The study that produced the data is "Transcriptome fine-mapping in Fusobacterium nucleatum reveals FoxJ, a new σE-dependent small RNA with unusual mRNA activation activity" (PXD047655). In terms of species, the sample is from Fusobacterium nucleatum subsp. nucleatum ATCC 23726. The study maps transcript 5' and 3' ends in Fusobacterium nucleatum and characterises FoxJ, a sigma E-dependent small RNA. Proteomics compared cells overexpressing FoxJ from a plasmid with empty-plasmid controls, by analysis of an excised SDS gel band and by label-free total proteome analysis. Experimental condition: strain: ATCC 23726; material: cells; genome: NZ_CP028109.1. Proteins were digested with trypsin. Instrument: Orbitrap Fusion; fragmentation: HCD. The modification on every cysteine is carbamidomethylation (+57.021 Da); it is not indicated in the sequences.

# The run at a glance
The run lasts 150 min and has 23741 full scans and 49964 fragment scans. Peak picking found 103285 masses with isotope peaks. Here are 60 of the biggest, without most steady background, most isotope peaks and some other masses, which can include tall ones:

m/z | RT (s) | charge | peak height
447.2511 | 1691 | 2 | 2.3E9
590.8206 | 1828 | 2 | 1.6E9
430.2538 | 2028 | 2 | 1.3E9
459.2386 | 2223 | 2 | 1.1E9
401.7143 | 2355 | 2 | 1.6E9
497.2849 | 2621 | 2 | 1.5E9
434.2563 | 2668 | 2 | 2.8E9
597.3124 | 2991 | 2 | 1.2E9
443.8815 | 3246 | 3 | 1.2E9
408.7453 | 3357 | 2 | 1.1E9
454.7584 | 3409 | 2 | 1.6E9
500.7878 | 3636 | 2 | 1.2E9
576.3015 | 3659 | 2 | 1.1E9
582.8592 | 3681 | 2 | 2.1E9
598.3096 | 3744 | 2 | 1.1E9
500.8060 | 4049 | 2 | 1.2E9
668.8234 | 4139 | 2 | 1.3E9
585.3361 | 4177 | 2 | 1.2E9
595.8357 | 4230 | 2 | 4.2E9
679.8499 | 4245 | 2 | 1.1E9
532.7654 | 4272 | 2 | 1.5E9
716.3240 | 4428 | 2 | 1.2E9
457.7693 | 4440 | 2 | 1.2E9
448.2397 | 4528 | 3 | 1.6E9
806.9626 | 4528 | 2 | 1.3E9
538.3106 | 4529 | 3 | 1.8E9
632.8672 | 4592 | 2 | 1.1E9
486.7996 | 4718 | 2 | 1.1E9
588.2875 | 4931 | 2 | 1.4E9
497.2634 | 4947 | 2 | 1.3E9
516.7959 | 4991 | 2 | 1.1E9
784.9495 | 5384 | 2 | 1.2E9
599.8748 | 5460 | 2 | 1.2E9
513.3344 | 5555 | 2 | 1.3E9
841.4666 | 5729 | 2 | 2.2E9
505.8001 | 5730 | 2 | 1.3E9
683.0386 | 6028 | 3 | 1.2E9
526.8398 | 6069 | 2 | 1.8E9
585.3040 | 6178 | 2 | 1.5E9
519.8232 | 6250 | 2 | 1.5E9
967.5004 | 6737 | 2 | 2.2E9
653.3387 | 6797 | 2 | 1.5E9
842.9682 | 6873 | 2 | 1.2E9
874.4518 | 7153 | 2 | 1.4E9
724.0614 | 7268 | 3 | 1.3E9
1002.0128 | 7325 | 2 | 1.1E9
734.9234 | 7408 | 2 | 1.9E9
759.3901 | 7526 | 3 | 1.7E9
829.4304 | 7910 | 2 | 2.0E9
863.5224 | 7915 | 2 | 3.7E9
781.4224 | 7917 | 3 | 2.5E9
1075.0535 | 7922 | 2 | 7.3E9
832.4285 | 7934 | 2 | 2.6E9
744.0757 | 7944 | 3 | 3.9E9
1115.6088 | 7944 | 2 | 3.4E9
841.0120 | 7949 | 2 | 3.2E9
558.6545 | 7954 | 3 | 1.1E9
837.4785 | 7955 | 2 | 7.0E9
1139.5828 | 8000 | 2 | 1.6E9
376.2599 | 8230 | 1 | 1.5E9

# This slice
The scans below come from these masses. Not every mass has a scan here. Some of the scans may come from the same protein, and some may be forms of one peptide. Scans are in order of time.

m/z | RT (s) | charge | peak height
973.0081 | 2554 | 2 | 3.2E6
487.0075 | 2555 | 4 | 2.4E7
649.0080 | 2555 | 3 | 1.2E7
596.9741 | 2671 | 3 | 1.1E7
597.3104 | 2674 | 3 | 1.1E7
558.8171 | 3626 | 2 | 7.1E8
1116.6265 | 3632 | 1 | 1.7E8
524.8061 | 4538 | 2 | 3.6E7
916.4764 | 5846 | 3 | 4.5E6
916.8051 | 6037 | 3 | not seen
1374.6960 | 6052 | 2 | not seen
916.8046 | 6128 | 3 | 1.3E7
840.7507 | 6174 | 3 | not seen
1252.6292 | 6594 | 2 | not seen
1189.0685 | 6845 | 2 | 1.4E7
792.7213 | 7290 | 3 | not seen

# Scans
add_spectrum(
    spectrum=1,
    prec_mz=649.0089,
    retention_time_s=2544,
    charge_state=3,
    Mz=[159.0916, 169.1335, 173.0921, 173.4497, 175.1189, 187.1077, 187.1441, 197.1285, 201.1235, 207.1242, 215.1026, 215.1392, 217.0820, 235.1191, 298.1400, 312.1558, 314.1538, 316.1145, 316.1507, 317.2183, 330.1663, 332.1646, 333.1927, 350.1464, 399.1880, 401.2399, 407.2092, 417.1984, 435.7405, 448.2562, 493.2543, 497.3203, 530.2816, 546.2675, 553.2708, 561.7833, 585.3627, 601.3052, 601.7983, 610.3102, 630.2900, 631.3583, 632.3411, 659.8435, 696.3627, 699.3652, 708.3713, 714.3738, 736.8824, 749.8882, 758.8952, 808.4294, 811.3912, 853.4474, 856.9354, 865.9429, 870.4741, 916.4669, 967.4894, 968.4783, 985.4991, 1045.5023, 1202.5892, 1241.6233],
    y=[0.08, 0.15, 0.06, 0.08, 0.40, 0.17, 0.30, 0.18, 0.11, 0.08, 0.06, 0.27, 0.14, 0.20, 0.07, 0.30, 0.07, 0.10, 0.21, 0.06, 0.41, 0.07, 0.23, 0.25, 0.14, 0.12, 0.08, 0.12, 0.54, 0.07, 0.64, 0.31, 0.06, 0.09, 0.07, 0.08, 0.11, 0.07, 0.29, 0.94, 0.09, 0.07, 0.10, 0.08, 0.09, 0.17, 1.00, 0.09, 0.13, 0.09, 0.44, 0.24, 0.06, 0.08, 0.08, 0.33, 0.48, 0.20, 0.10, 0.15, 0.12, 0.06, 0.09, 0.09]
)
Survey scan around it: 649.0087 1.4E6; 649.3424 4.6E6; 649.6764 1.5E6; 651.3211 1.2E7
Ranking:
* ITDVTPVPHN(+0.98)GCRPPKR | 99%
Matched peaks: [(175.12, "y1"), (187.11, "internal DV-CO"), (187.14, "a2"), (197.13, "b2-H2O"), (201.12, "internal VT"), (207.12, "internal PH-CO"), (215.10, "internal DV"), (215.14, "b2"), (217.08, "internal TD"), (235.12, "internal PH"), (298.14, "internal TDV-H2O"), (312.16, "b3-H2O"), (316.15, "internal TDV"), (330.17, "b3"), (350.15, "internal PHN(+0.98)"), (417.20, "internal TDVT"), (435.74, "y7++"), (493.25, "y8++"), (497.32, "y4"), (530.28, "b5"), (546.27, "internal PVPHN(+0.98)"), (553.27, "y9-NH3++"), (561.78, "y9++"), (601.80, "y10-NH3++"), (610.31, "y10++"), (659.84, "y11++"), (708.37, "y12++"), (749.89, "y13-H2O++"), (758.90, "y13++"), (808.43, "y14++"), (853.45, "y7-NH3"), (856.94, "y15-H2O++"), (865.94, "y15++"), (870.47, "y7"), (916.47, "y16++"), (968.48, "y8-NH3"), (985.50, "y8"), (1202.59, "y10-NH3")]

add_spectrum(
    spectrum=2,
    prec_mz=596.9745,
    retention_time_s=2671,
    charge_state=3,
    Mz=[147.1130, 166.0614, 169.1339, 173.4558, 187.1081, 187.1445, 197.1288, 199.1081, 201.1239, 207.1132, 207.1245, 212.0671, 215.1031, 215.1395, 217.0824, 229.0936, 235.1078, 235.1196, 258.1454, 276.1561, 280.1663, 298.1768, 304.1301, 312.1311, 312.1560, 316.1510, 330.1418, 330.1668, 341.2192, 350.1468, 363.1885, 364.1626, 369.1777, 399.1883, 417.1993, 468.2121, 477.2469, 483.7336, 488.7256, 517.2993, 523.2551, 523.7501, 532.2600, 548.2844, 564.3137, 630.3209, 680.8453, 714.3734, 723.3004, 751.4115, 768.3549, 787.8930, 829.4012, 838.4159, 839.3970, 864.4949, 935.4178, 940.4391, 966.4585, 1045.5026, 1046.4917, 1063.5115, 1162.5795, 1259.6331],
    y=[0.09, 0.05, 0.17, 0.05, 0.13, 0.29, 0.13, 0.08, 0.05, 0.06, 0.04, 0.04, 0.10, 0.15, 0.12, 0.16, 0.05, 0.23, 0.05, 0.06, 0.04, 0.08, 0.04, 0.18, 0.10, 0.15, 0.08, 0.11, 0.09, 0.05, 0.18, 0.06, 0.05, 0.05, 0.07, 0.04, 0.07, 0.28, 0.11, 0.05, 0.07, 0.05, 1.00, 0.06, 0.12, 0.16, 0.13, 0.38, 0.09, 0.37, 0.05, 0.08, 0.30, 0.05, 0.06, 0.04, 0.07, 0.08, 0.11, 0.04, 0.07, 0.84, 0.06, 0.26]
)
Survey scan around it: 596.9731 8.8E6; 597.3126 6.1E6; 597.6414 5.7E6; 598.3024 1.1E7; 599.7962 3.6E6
Relative to scan 1, the neutral mass is about 156.10 Da lighter. Recurring here: scan 1's b2 and b3. Moved by the same mass, divided by the ion's charge: that scan's y4 to 341.22 (y3 here), y7 to 714.37 (y6 here), y8 to 829.40 (y7 here), y9++ to 483.73 (y8++ here), y10++ to 532.26 (y9++ here).
Ranking:
* ITDVTPVPHN(+0.98)GCRPPK | 99%
Matched peaks: [(147.11, "y1"), (187.11, "internal DV-CO"), (187.14, "a2"), (197.13, "b2-H2O"), (199.11, "internal TP"), (201.12, "internal VT"), (207.12, "internal PH-CO"), (215.10, "internal DV"), (215.14, "b2"), (217.08, "internal TD"), (235.12, "internal PH"), (280.17, "internal VTP-H2O"), (298.18, "internal VTP"), (312.16, "b3-H2O"), (316.15, "internal TDV"), (330.17, "b3"), (341.22, "y3"), (350.15, "internal PHN(+0.98)"), (417.20, "internal TDVT"), (483.73, "y8++"), (523.75, "y9-NH3++"), (532.26, "y9++"), (630.32, "y11++"), (680.85, "y12++"), (714.37, "y6"), (723.30, "internal PHN(+0.98)GCR"), (787.89, "y14++"), (829.40, "y7"), (838.42, "y15++"), (966.46, "y8"), (1046.49, "y9-NH3"), (1063.51, "y9"), (1162.58, "y10"), (1259.63, "y11")]

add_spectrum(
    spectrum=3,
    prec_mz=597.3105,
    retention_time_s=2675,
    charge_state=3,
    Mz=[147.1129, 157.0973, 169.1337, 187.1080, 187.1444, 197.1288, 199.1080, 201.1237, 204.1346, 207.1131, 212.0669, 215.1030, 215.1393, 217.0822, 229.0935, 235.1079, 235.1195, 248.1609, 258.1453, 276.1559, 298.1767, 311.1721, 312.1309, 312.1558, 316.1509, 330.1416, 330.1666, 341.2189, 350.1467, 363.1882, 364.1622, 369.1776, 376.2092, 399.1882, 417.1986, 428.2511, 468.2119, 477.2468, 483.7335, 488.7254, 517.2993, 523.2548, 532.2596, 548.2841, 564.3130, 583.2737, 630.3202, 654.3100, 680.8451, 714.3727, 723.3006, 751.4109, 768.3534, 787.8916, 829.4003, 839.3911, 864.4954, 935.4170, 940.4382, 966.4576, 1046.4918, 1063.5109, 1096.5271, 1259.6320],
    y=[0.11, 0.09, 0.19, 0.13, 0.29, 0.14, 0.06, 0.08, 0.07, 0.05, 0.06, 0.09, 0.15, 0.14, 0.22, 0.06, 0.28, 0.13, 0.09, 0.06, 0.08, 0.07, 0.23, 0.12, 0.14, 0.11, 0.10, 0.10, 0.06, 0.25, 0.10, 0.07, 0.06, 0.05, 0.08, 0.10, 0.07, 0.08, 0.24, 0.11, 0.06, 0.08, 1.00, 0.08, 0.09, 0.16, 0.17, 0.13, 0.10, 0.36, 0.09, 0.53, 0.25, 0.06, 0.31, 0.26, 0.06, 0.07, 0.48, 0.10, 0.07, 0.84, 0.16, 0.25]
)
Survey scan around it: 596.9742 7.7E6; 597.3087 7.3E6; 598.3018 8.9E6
Ranking:
* ITDVTPVPHN(+0.98)GCRPPK as its M+1 isotope | 25%
Matched peaks: [(147.11, "y1"), (187.11, "internal DV-CO"), (187.14, "a2"), (197.13, "b2-H2O"), (199.11, "internal TP"), (201.12, "internal VT"), (215.10, "internal DV"), (215.14, "b2"), (217.08, "internal TD"), (235.12, "internal PH"), (298.18, "internal VTP"), (312.16, "b3-H2O"), (316.15, "internal TDV"), (330.17, "b3"), (341.22, "y3"), (350.15, "internal PHN(+0.98)"), (417.20, "internal TDVT"), (483.73, "y8++"), (532.26, "y9++"), (630.32, "y11++"), (680.85, "y12++"), (714.37, "y6"), (723.30, "internal PHN(+0.98)GCR"), (787.89, "y14++"), (829.40, "y7"), (966.46, "y8"), (1046.49, "y9-NH3"), (1063.51, "y9"), (1259.63, "y11")]

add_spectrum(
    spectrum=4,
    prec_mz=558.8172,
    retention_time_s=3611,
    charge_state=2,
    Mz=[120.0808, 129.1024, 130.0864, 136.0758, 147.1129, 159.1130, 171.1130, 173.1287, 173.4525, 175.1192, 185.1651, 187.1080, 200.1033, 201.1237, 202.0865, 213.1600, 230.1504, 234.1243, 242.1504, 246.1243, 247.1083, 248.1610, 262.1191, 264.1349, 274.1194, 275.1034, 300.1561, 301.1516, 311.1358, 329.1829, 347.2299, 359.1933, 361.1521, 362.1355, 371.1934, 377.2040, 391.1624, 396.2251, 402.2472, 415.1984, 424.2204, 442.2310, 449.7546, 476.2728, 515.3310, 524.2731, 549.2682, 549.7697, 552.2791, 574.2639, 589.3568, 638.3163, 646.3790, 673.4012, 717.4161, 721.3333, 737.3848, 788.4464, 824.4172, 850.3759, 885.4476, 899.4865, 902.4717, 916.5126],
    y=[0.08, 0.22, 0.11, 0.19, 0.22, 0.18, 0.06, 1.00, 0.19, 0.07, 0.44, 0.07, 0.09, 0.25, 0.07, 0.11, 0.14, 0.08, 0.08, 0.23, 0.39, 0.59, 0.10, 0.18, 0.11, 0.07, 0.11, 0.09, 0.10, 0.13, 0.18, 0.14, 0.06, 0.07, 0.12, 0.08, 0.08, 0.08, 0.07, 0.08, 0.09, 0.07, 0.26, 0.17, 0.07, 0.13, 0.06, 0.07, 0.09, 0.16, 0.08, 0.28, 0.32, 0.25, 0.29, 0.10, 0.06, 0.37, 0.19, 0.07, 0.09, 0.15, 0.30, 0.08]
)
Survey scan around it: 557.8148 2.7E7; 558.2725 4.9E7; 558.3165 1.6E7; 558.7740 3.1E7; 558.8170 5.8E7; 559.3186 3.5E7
Ranking:
* SLQAAGLEVTK | 99%
Matched peaks: [(129.10, "y1-H2O"), (130.09, "y1-NH3"), (147.11, "y1"), (171.11, "internal GL"), (173.13, "a2"), (200.10, "internal QA"), (201.12, "b2"), (230.15, "y2-H2O"), (242.15, "internal LQ"), (248.16, "y2"), (300.16, "internal GLE"), (329.18, "b3"), (347.23, "y3"), (371.19, "internal AGLE"), (449.75, "y9-H2O++"), (476.27, "y4"), (589.36, "y5"), (646.38, "y6"), (717.42, "y7"), (788.45, "y8"), (899.49, "y9-NH3"), (916.51, "y9")]
Looks chimeric with: QYSVNFETK (2+, m/z 558.27): y3 377.20, y4 524.27, y5 638.32, y6 737.38, y7 824.42

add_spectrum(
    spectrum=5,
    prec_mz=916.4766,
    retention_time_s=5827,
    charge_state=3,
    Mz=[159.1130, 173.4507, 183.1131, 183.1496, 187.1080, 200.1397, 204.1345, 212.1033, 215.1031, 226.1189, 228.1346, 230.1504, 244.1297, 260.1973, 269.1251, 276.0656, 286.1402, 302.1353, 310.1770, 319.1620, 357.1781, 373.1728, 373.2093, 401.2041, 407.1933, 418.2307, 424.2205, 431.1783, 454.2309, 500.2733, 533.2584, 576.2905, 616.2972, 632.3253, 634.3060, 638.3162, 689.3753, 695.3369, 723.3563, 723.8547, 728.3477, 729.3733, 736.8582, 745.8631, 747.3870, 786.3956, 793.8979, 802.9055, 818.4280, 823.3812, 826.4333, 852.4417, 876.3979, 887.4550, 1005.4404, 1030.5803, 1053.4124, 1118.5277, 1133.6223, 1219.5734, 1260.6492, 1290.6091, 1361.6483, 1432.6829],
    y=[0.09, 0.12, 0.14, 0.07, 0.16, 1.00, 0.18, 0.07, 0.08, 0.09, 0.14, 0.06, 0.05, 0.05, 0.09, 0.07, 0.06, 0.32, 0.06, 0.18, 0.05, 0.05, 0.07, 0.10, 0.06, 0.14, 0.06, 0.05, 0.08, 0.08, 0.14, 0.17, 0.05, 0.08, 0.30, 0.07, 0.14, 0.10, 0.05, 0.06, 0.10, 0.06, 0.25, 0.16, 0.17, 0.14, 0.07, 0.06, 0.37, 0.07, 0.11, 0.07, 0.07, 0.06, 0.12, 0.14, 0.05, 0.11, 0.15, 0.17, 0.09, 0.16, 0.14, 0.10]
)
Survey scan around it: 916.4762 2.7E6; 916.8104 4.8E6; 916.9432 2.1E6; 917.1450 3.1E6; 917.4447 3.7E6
Ranking:
* NIPNGVAHIHSTFNNTIVAITDVDGK | 90%
Matched peaks: [(187.11, "y2-NH3"), (200.14, "a2"), (204.13, "y2"), (212.10, "internal PN"), (215.10, "internal DV"), (228.13, "b2"), (269.13, "internal PNG"), (302.14, "y3-NH3"), (319.16, "y3"), (401.20, "y4-NH3"), (418.23, "y4"), (431.18, "internal TDVD"), (533.26, "y5"), (576.29, "internal PNGVAH"), (616.30, "y6-H2O"), (634.31, "y6"), (729.37, "y7-H2O"), (747.39, "y7"), (786.40, "b8-NH3"), (818.43, "y8"), (1030.58, "y10"), (1260.65, "y24++")]

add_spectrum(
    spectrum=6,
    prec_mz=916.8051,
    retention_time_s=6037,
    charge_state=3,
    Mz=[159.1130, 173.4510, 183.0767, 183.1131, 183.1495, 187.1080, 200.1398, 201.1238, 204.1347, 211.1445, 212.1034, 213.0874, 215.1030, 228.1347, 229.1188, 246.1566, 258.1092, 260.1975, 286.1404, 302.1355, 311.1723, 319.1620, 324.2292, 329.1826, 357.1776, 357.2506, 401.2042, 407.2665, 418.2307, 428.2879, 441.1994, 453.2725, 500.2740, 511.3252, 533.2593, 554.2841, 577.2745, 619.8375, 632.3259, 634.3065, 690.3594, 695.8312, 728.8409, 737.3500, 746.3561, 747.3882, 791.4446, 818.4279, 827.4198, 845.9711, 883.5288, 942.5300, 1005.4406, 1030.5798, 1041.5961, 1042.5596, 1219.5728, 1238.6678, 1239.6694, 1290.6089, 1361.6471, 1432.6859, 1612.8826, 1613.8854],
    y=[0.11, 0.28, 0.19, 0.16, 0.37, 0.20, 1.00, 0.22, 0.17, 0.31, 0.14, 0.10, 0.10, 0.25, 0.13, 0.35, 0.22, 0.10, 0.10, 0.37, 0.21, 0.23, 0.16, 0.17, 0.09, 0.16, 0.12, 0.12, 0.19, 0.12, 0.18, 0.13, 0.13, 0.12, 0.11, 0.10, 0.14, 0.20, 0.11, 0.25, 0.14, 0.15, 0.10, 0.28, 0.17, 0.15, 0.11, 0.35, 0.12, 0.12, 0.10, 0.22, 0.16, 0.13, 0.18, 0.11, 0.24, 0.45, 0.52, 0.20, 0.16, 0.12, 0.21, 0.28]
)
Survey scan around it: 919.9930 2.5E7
Against scan 5, the neutral mass is about 0.99 Da heavier. Recurring here: that scan's y2, y3, y4, y5, y6, y7, y8 and y10.
Ranking:
* NIPN(+0.98)GVAHIHSTFNNTIVAITDVDGK | 60%
* NIPNGVAHIHSTFN(+0.98)NTIVAITDVDGK | 10%
* NIPNGVAHIHSTFNN(+0.98)TIVAITDVDGK | 10%
* N(+0.98)IPNGVAHIHSTFNNTIVAITDVDGK | 5%
Matched peaks, taking the likeliest candidate: [(187.11, "y2-NH3"), (200.14, "a2"), (204.13, "y2"), (228.13, "b2"), (302.14, "y3-NH3"), (311.17, "internal NTI-H2O"), (319.16, "y3"), (329.18, "internal NTI"), (401.20, "y4-NH3"), (418.23, "y4"), (533.26, "y5"), (577.27, "internal PN(+0.98)GVAH"), (634.31, "y6"), (747.39, "y7"), (818.43, "y8"), (1030.58, "y10")]

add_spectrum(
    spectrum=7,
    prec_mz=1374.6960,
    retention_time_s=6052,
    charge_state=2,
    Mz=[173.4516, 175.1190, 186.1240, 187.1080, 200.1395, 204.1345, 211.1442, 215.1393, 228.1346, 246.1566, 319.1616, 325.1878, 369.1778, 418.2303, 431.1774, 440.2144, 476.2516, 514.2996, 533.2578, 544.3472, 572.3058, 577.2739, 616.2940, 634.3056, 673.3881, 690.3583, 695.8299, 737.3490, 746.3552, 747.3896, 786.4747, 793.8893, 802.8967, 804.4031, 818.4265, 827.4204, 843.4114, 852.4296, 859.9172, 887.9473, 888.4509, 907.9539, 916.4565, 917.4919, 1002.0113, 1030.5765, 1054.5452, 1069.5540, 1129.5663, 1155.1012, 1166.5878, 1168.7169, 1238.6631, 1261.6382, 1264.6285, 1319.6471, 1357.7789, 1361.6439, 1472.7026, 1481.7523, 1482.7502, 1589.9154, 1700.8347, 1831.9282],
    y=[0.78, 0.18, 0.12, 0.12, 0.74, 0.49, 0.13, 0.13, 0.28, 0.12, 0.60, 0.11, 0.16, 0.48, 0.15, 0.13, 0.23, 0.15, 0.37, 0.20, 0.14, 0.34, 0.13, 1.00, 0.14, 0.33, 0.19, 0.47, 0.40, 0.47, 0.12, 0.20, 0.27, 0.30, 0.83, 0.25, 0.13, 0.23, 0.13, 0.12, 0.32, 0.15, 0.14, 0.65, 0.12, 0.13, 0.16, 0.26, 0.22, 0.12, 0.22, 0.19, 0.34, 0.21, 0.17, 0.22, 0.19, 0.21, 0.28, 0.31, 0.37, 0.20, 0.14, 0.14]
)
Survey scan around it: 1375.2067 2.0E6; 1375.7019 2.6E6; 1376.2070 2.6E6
Compared with scan 5, this peptide measures about 0.97 Da heavier. Recurring here: scan 5's y2, y3, y4, y5, y6, y7, y8 and y10.
Ranking:
* NIPN(+0.98)GVAHIHSTFNNTIVAITDVDGK | 98%
Matched peaks: [(186.12, "y2-H2O"), (187.11, "y2-NH3"), (200.14, "a2"), (204.13, "y2"), (211.14, "internal IP"), (215.14, "internal TI"), (228.13, "b2"), (319.16, "y3"), (325.19, "b3"), (369.18, "internal PN(+0.98)GV"), (418.23, "y4"), (431.18, "internal TDVD"), (440.21, "b4"), (533.26, "y5"), (577.27, "internal PN(+0.98)GVAH"), (616.29, "y6-H2O"), (634.31, "y6"), (747.39, "y7"), (804.40, "b8"), (818.43, "y8"), (859.92, "b16++"), (907.95, "b17-NH3++"), (916.46, "b17++"), (917.49, "b9"), (1030.58, "y10"), (1054.55, "b10"), (1155.10, "y22++"), (1264.63, "b24-NH3++")]

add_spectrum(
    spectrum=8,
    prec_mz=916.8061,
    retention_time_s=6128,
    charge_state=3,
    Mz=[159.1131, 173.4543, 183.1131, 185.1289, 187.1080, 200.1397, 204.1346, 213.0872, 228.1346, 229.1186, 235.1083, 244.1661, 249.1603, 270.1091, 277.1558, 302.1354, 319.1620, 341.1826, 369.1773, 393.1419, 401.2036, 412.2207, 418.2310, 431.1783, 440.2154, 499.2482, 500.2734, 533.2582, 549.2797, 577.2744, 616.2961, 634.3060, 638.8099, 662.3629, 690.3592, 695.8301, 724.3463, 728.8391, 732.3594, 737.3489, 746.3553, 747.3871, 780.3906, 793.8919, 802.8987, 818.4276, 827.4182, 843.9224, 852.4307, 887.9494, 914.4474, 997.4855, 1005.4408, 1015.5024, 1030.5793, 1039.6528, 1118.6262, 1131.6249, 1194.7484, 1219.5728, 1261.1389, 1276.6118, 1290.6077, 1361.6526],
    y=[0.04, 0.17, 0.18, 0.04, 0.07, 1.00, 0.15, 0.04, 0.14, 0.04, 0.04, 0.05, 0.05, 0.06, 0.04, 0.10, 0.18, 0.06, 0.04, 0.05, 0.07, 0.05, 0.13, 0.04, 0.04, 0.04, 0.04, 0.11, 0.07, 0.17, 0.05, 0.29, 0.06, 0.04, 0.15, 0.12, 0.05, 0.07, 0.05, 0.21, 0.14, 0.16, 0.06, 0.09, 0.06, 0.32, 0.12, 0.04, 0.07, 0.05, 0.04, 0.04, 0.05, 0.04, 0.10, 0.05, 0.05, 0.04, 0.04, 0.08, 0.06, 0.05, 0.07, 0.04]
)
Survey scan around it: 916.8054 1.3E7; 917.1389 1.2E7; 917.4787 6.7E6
The same neutral mass as scan 7, in a different charge state. The peaks in common include scan 7's y2, y3, y4, y5, y6, y7, y8 and y10.
Ranking:
* NIPN(+0.98)GVAHIHSTFNNTIVAITDVDGK | 85%
Matched peaks: [(185.13, "internal AI"), (187.11, "y2-NH3"), (200.14, "a2"), (204.13, "y2"), (213.09, "internal PN(+0.98)"), (228.13, "b2"), (270.11, "internal PN(+0.98)G"), (302.14, "y3-NH3"), (319.16, "y3"), (369.18, "internal PN(+0.98)GV"), (401.20, "y4-NH3"), (412.22, "a4"), (418.23, "y4"), (431.18, "internal TDVD"), (440.22, "b4"), (533.26, "y5"), (577.27, "internal PN(+0.98)GVAH"), (616.30, "y6-H2O"), (634.31, "y6"), (747.39, "y7"), (818.43, "y8"), (1030.58, "y10"), (1131.62, "y11"), (1261.14, "y24++")]

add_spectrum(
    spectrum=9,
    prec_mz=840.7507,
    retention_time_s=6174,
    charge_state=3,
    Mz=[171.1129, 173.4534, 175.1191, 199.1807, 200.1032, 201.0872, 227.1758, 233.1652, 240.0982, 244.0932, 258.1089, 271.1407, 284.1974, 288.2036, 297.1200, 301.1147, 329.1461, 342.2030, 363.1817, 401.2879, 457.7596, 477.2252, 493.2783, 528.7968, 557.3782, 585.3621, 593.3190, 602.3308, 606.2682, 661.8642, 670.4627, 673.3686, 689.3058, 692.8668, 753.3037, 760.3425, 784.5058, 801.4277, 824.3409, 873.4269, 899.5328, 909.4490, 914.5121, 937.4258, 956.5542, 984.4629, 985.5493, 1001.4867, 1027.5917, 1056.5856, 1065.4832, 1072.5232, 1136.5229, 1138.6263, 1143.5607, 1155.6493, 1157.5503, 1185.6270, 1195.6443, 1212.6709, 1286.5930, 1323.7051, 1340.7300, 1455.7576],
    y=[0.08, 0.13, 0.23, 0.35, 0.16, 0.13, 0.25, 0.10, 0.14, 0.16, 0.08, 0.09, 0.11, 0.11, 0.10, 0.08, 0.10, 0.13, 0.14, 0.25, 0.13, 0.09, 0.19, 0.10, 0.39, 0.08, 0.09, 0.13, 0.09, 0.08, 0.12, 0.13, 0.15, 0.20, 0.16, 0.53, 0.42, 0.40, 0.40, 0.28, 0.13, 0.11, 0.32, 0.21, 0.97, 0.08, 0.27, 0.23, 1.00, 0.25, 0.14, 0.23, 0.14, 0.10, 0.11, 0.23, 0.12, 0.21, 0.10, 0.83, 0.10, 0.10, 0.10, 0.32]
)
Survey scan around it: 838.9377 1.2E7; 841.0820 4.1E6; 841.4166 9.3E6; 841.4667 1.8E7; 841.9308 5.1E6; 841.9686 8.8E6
Ranking:
* KGTPFAAQIAAEQAAQIAM(+15.99)ENGMR | 99%
Matched peaks: [(175.12, "y1"), (271.14, "internal AAQ"), (301.11, "internal ENG"), (329.15, "internal AEQ"), (363.18, "y3"), (457.76, "b9++"), (477.23, "y4"), (493.28, "b10++"), (528.80, "b11++"), (593.32, "b12++"), (602.33, "b6"), (606.27, "y5"), (673.37, "b7"), (689.31, "y6-CH4SO"), (692.87, "b14++"), (753.30, "y6"), (760.34, "y7-CH4SO"), (801.43, "b8"), (824.34, "y7"), (873.43, "y8-CH4SO"), (914.51, "b9"), (937.43, "y8"), (985.55, "b10"), (1001.49, "y9-CH4SO"), (1056.59, "b11"), (1065.48, "y9"), (1072.52, "y10-CH4SO"), (1136.52, "y10"), (1143.56, "y11-CH4SO"), (1185.63, "b12"), (1455.76, "b15")]
Looks chimeric with: LLDQGQAGDNIGVLLR (2+, m/z 841.47): b2 227.18, y2 288.20, b3 342.20, y3 401.29, y5 557.38, y6 670.46, y7 784.51, y8 899.53, y9 956.55, y10 1027.59, y11 1155.65, y12 1212.67, y13 1340.73

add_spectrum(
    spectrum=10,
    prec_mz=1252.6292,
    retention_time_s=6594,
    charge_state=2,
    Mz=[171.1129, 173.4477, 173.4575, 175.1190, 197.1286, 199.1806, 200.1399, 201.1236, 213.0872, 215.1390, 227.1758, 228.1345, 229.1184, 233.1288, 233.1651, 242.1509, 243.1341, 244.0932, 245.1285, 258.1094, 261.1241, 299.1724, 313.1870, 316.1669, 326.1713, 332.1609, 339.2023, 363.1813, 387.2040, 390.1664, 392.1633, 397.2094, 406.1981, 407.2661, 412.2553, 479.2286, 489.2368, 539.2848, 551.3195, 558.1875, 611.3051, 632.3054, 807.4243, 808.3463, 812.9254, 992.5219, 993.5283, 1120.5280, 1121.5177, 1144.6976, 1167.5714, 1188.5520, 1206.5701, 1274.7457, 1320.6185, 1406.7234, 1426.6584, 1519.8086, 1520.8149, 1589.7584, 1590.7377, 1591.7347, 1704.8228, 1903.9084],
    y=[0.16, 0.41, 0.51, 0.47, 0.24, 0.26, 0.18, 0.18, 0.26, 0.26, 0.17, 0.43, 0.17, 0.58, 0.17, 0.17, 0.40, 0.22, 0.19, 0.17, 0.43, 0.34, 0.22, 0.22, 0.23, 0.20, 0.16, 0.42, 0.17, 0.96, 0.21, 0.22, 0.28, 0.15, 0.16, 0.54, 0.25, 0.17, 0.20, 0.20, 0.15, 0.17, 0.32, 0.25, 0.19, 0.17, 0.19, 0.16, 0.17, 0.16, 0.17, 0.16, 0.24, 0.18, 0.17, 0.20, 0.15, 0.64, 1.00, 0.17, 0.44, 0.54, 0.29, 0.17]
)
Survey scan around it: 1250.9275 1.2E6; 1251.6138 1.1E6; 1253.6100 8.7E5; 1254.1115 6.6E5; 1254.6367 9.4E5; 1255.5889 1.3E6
Compared with scan 9, the neutral mass is about 15.99 Da lighter. The peaks in common include that scan's y1 and y3. Shifted by that mass: scan 9's y7 to 808.35, y10 to 1120.53.
Ranking:
* KGTPFAAQIAAEQAAQIAMENGMR | 90%
Matched peaks: [(175.12, "y1"), (363.18, "y3"), (808.35, "y7"), (1120.53, "y10"), (1590.74, "y15"), (1591.73, "y15 13C")]

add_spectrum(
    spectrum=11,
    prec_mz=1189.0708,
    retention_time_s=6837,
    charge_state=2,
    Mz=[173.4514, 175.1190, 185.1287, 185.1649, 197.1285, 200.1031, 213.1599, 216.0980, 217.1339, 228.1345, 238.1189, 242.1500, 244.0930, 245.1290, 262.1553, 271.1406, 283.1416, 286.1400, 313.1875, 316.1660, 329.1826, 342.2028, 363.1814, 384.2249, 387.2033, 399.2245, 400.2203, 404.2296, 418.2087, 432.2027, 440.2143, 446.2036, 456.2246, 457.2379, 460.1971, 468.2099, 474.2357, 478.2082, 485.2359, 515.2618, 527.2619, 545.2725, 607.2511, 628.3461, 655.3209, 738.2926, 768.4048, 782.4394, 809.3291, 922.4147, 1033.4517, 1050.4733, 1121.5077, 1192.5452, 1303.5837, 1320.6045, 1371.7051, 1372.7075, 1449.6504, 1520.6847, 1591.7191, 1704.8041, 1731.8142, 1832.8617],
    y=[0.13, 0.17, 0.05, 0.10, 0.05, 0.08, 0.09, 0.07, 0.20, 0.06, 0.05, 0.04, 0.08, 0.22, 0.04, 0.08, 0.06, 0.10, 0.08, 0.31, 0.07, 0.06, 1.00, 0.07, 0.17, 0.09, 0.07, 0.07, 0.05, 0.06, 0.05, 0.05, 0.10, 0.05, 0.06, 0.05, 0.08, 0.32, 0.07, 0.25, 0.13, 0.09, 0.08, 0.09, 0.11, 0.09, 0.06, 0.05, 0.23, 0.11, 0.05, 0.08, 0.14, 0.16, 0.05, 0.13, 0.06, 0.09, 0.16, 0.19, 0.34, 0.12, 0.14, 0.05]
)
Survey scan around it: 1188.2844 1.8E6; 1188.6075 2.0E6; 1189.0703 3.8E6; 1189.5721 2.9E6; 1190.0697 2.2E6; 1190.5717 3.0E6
Ranking:
* GTPFAAQIAAEQAAQIAMEN(+0.98)GMR | 99%
Matched peaks: [(175.12, "y1"), (185.13, "internal IA"), (200.10, "internal AQ"), (217.13, "internal PF-CO"), (228.13, "a3"), (238.12, "b3-H2O"), (242.15, "internal QI"), (245.13, "internal PF"), (271.14, "internal AAQ"), (313.19, "internal AQI"), (316.17, "internal PFA"), (363.18, "y3"), (384.22, "internal AAQI"), (387.20, "internal PFAA"), (418.21, "internal FAAQ"), (456.22, "b5-H2O"), (460.20, "y4-H2O"), (474.24, "b5"), (478.21, "y4"), (515.26, "internal PFAAQ"), (527.26, "b6-H2O"), (545.27, "b6"), (607.25, "y5"), (628.35, "internal PFAAQI"), (655.32, "b7-H2O"), (738.29, "y6"), (768.40, "b8-H2O"), (809.33, "y7"), (922.41, "y8"), (1033.45, "y9-NH3"), (1050.47, "y9"), (1121.51, "y10"), (1192.55, "y11"), (1303.58, "y12-NH3"), (1320.60, "y12"), (1449.65, "y13"), (1520.68, "y14"), (1591.72, "y15"), (1704.80, "y16"), (1832.86, "y17")]

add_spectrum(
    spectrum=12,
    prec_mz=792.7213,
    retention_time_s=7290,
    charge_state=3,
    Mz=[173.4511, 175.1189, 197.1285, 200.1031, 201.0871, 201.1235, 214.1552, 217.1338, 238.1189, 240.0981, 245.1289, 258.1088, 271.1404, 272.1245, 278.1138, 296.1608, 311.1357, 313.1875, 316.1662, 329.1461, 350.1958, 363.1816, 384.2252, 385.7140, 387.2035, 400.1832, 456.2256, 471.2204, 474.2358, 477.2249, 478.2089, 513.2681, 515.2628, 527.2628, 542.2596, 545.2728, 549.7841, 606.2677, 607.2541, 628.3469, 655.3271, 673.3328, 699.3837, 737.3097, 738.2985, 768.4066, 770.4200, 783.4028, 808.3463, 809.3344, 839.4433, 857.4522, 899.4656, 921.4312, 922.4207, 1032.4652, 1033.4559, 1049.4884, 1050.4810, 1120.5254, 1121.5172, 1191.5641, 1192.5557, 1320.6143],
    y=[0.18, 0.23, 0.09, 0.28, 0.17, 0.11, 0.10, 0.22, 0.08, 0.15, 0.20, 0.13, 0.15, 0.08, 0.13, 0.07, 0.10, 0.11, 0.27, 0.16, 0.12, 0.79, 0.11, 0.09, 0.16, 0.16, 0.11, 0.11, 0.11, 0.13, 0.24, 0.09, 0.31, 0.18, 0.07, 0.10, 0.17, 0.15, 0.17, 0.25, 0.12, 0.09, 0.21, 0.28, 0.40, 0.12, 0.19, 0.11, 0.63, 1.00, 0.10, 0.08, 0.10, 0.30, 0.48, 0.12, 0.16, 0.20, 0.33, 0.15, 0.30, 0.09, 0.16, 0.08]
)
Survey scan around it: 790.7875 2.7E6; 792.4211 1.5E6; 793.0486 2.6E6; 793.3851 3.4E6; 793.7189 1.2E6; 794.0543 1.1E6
Relative to scan 11, this peptide measures about 0.98 Da lighter. The peaks in common include that scan's b5, b6, y1 and y3. Moved by the same mass: scan 11's y4 to 477.22, y5 to 606.27, y6 to 737.31, y7 to 808.35, y8 to 921.43.
Ranking:
* GTPFAAQIAAEQAAQIAMENGMR | 99%
Matched peaks: [(175.12, "y1"), (238.12, "b3-H2O"), (271.14, "internal AAQ"), (272.12, "internal AAE"), (311.14, "internal AEQ-H2O"), (313.19, "internal AQI"), (316.17, "internal PFA"), (329.15, "internal AEQ"), (363.18, "y3"), (384.23, "internal AAQI"), (387.20, "internal PFAA"), (400.18, "internal AAEQ"), (456.23, "b5-H2O"), (474.24, "b5"), (477.22, "y4"), (515.26, "internal PFAAQ"), (527.26, "b6-H2O"), (545.27, "b6"), (606.27, "y5"), (628.35, "internal PFAAQI"), (655.33, "b7-H2O"), (673.33, "b7"), (737.31, "y6"), (768.41, "b8-H2O"), (808.35, "y7"), (839.44, "b9-H2O"), (857.45, "b9"), (921.43, "y8"), (1032.47, "y9-NH3"), (1049.49, "y9"), (1120.53, "y10"), (1191.56, "y11")]

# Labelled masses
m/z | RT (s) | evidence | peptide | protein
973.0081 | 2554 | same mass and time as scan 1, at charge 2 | ITDVTPVPHN(+0.98)GCRPPKR | rpsK
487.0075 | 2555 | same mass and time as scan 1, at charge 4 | ITDVTPVPHN(+0.98)GCRPPKR | rpsK
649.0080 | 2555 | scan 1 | ITDVTPVPHN(+0.98)GCRPPKR | rpsK
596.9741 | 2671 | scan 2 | ITDVTPVPHN(+0.98)GCRPPK | rpsK
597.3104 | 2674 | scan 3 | ITDVTPVPHN(+0.98)GCRPPK as its M+1 isotope (only a guess) | rpsK, if the peptide is right
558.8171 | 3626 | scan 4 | SLQAAGLEVTK | rpsK
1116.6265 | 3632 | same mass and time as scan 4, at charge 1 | SLQAAGLEVTK | rpsK
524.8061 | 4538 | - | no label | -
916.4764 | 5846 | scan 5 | NIPNGVAHIHSTFNNTIVAITDVDGK | rpsK
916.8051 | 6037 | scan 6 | NIPN(+0.98)GVAHIHSTFNNTIVAITDVDGK (site uncertain) | rpsK
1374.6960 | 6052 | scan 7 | NIPN(+0.98)GVAHIHSTFNNTIVAITDVDGK | rpsK
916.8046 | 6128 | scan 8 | NIPN(+0.98)GVAHIHSTFNNTIVAITDVDGK | rpsK
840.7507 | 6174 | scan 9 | KGTPFAAQIAAEQAAQIAM(+15.99)ENGMR | rpsK
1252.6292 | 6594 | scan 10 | KGTPFAAQIAAEQAAQIAMENGMR | rpsK
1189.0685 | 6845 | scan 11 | GTPFAAQIAAEQAAQIAMEN(+0.98)GMR | rpsK
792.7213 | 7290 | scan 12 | GTPFAAQIAAEQAAQIAMENGMR | rpsK

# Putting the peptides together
- Scans 1, 2, 4, 5, 6, 7, 8, 9, 10, 11 and 12: 6 peptides of Small ribosomal subunit protein uS11 (rpsK, Q8RE42). These scans cover residues 15-40, 57-80 and 99-126 of its 129 residues. Scan 3 may belong here too.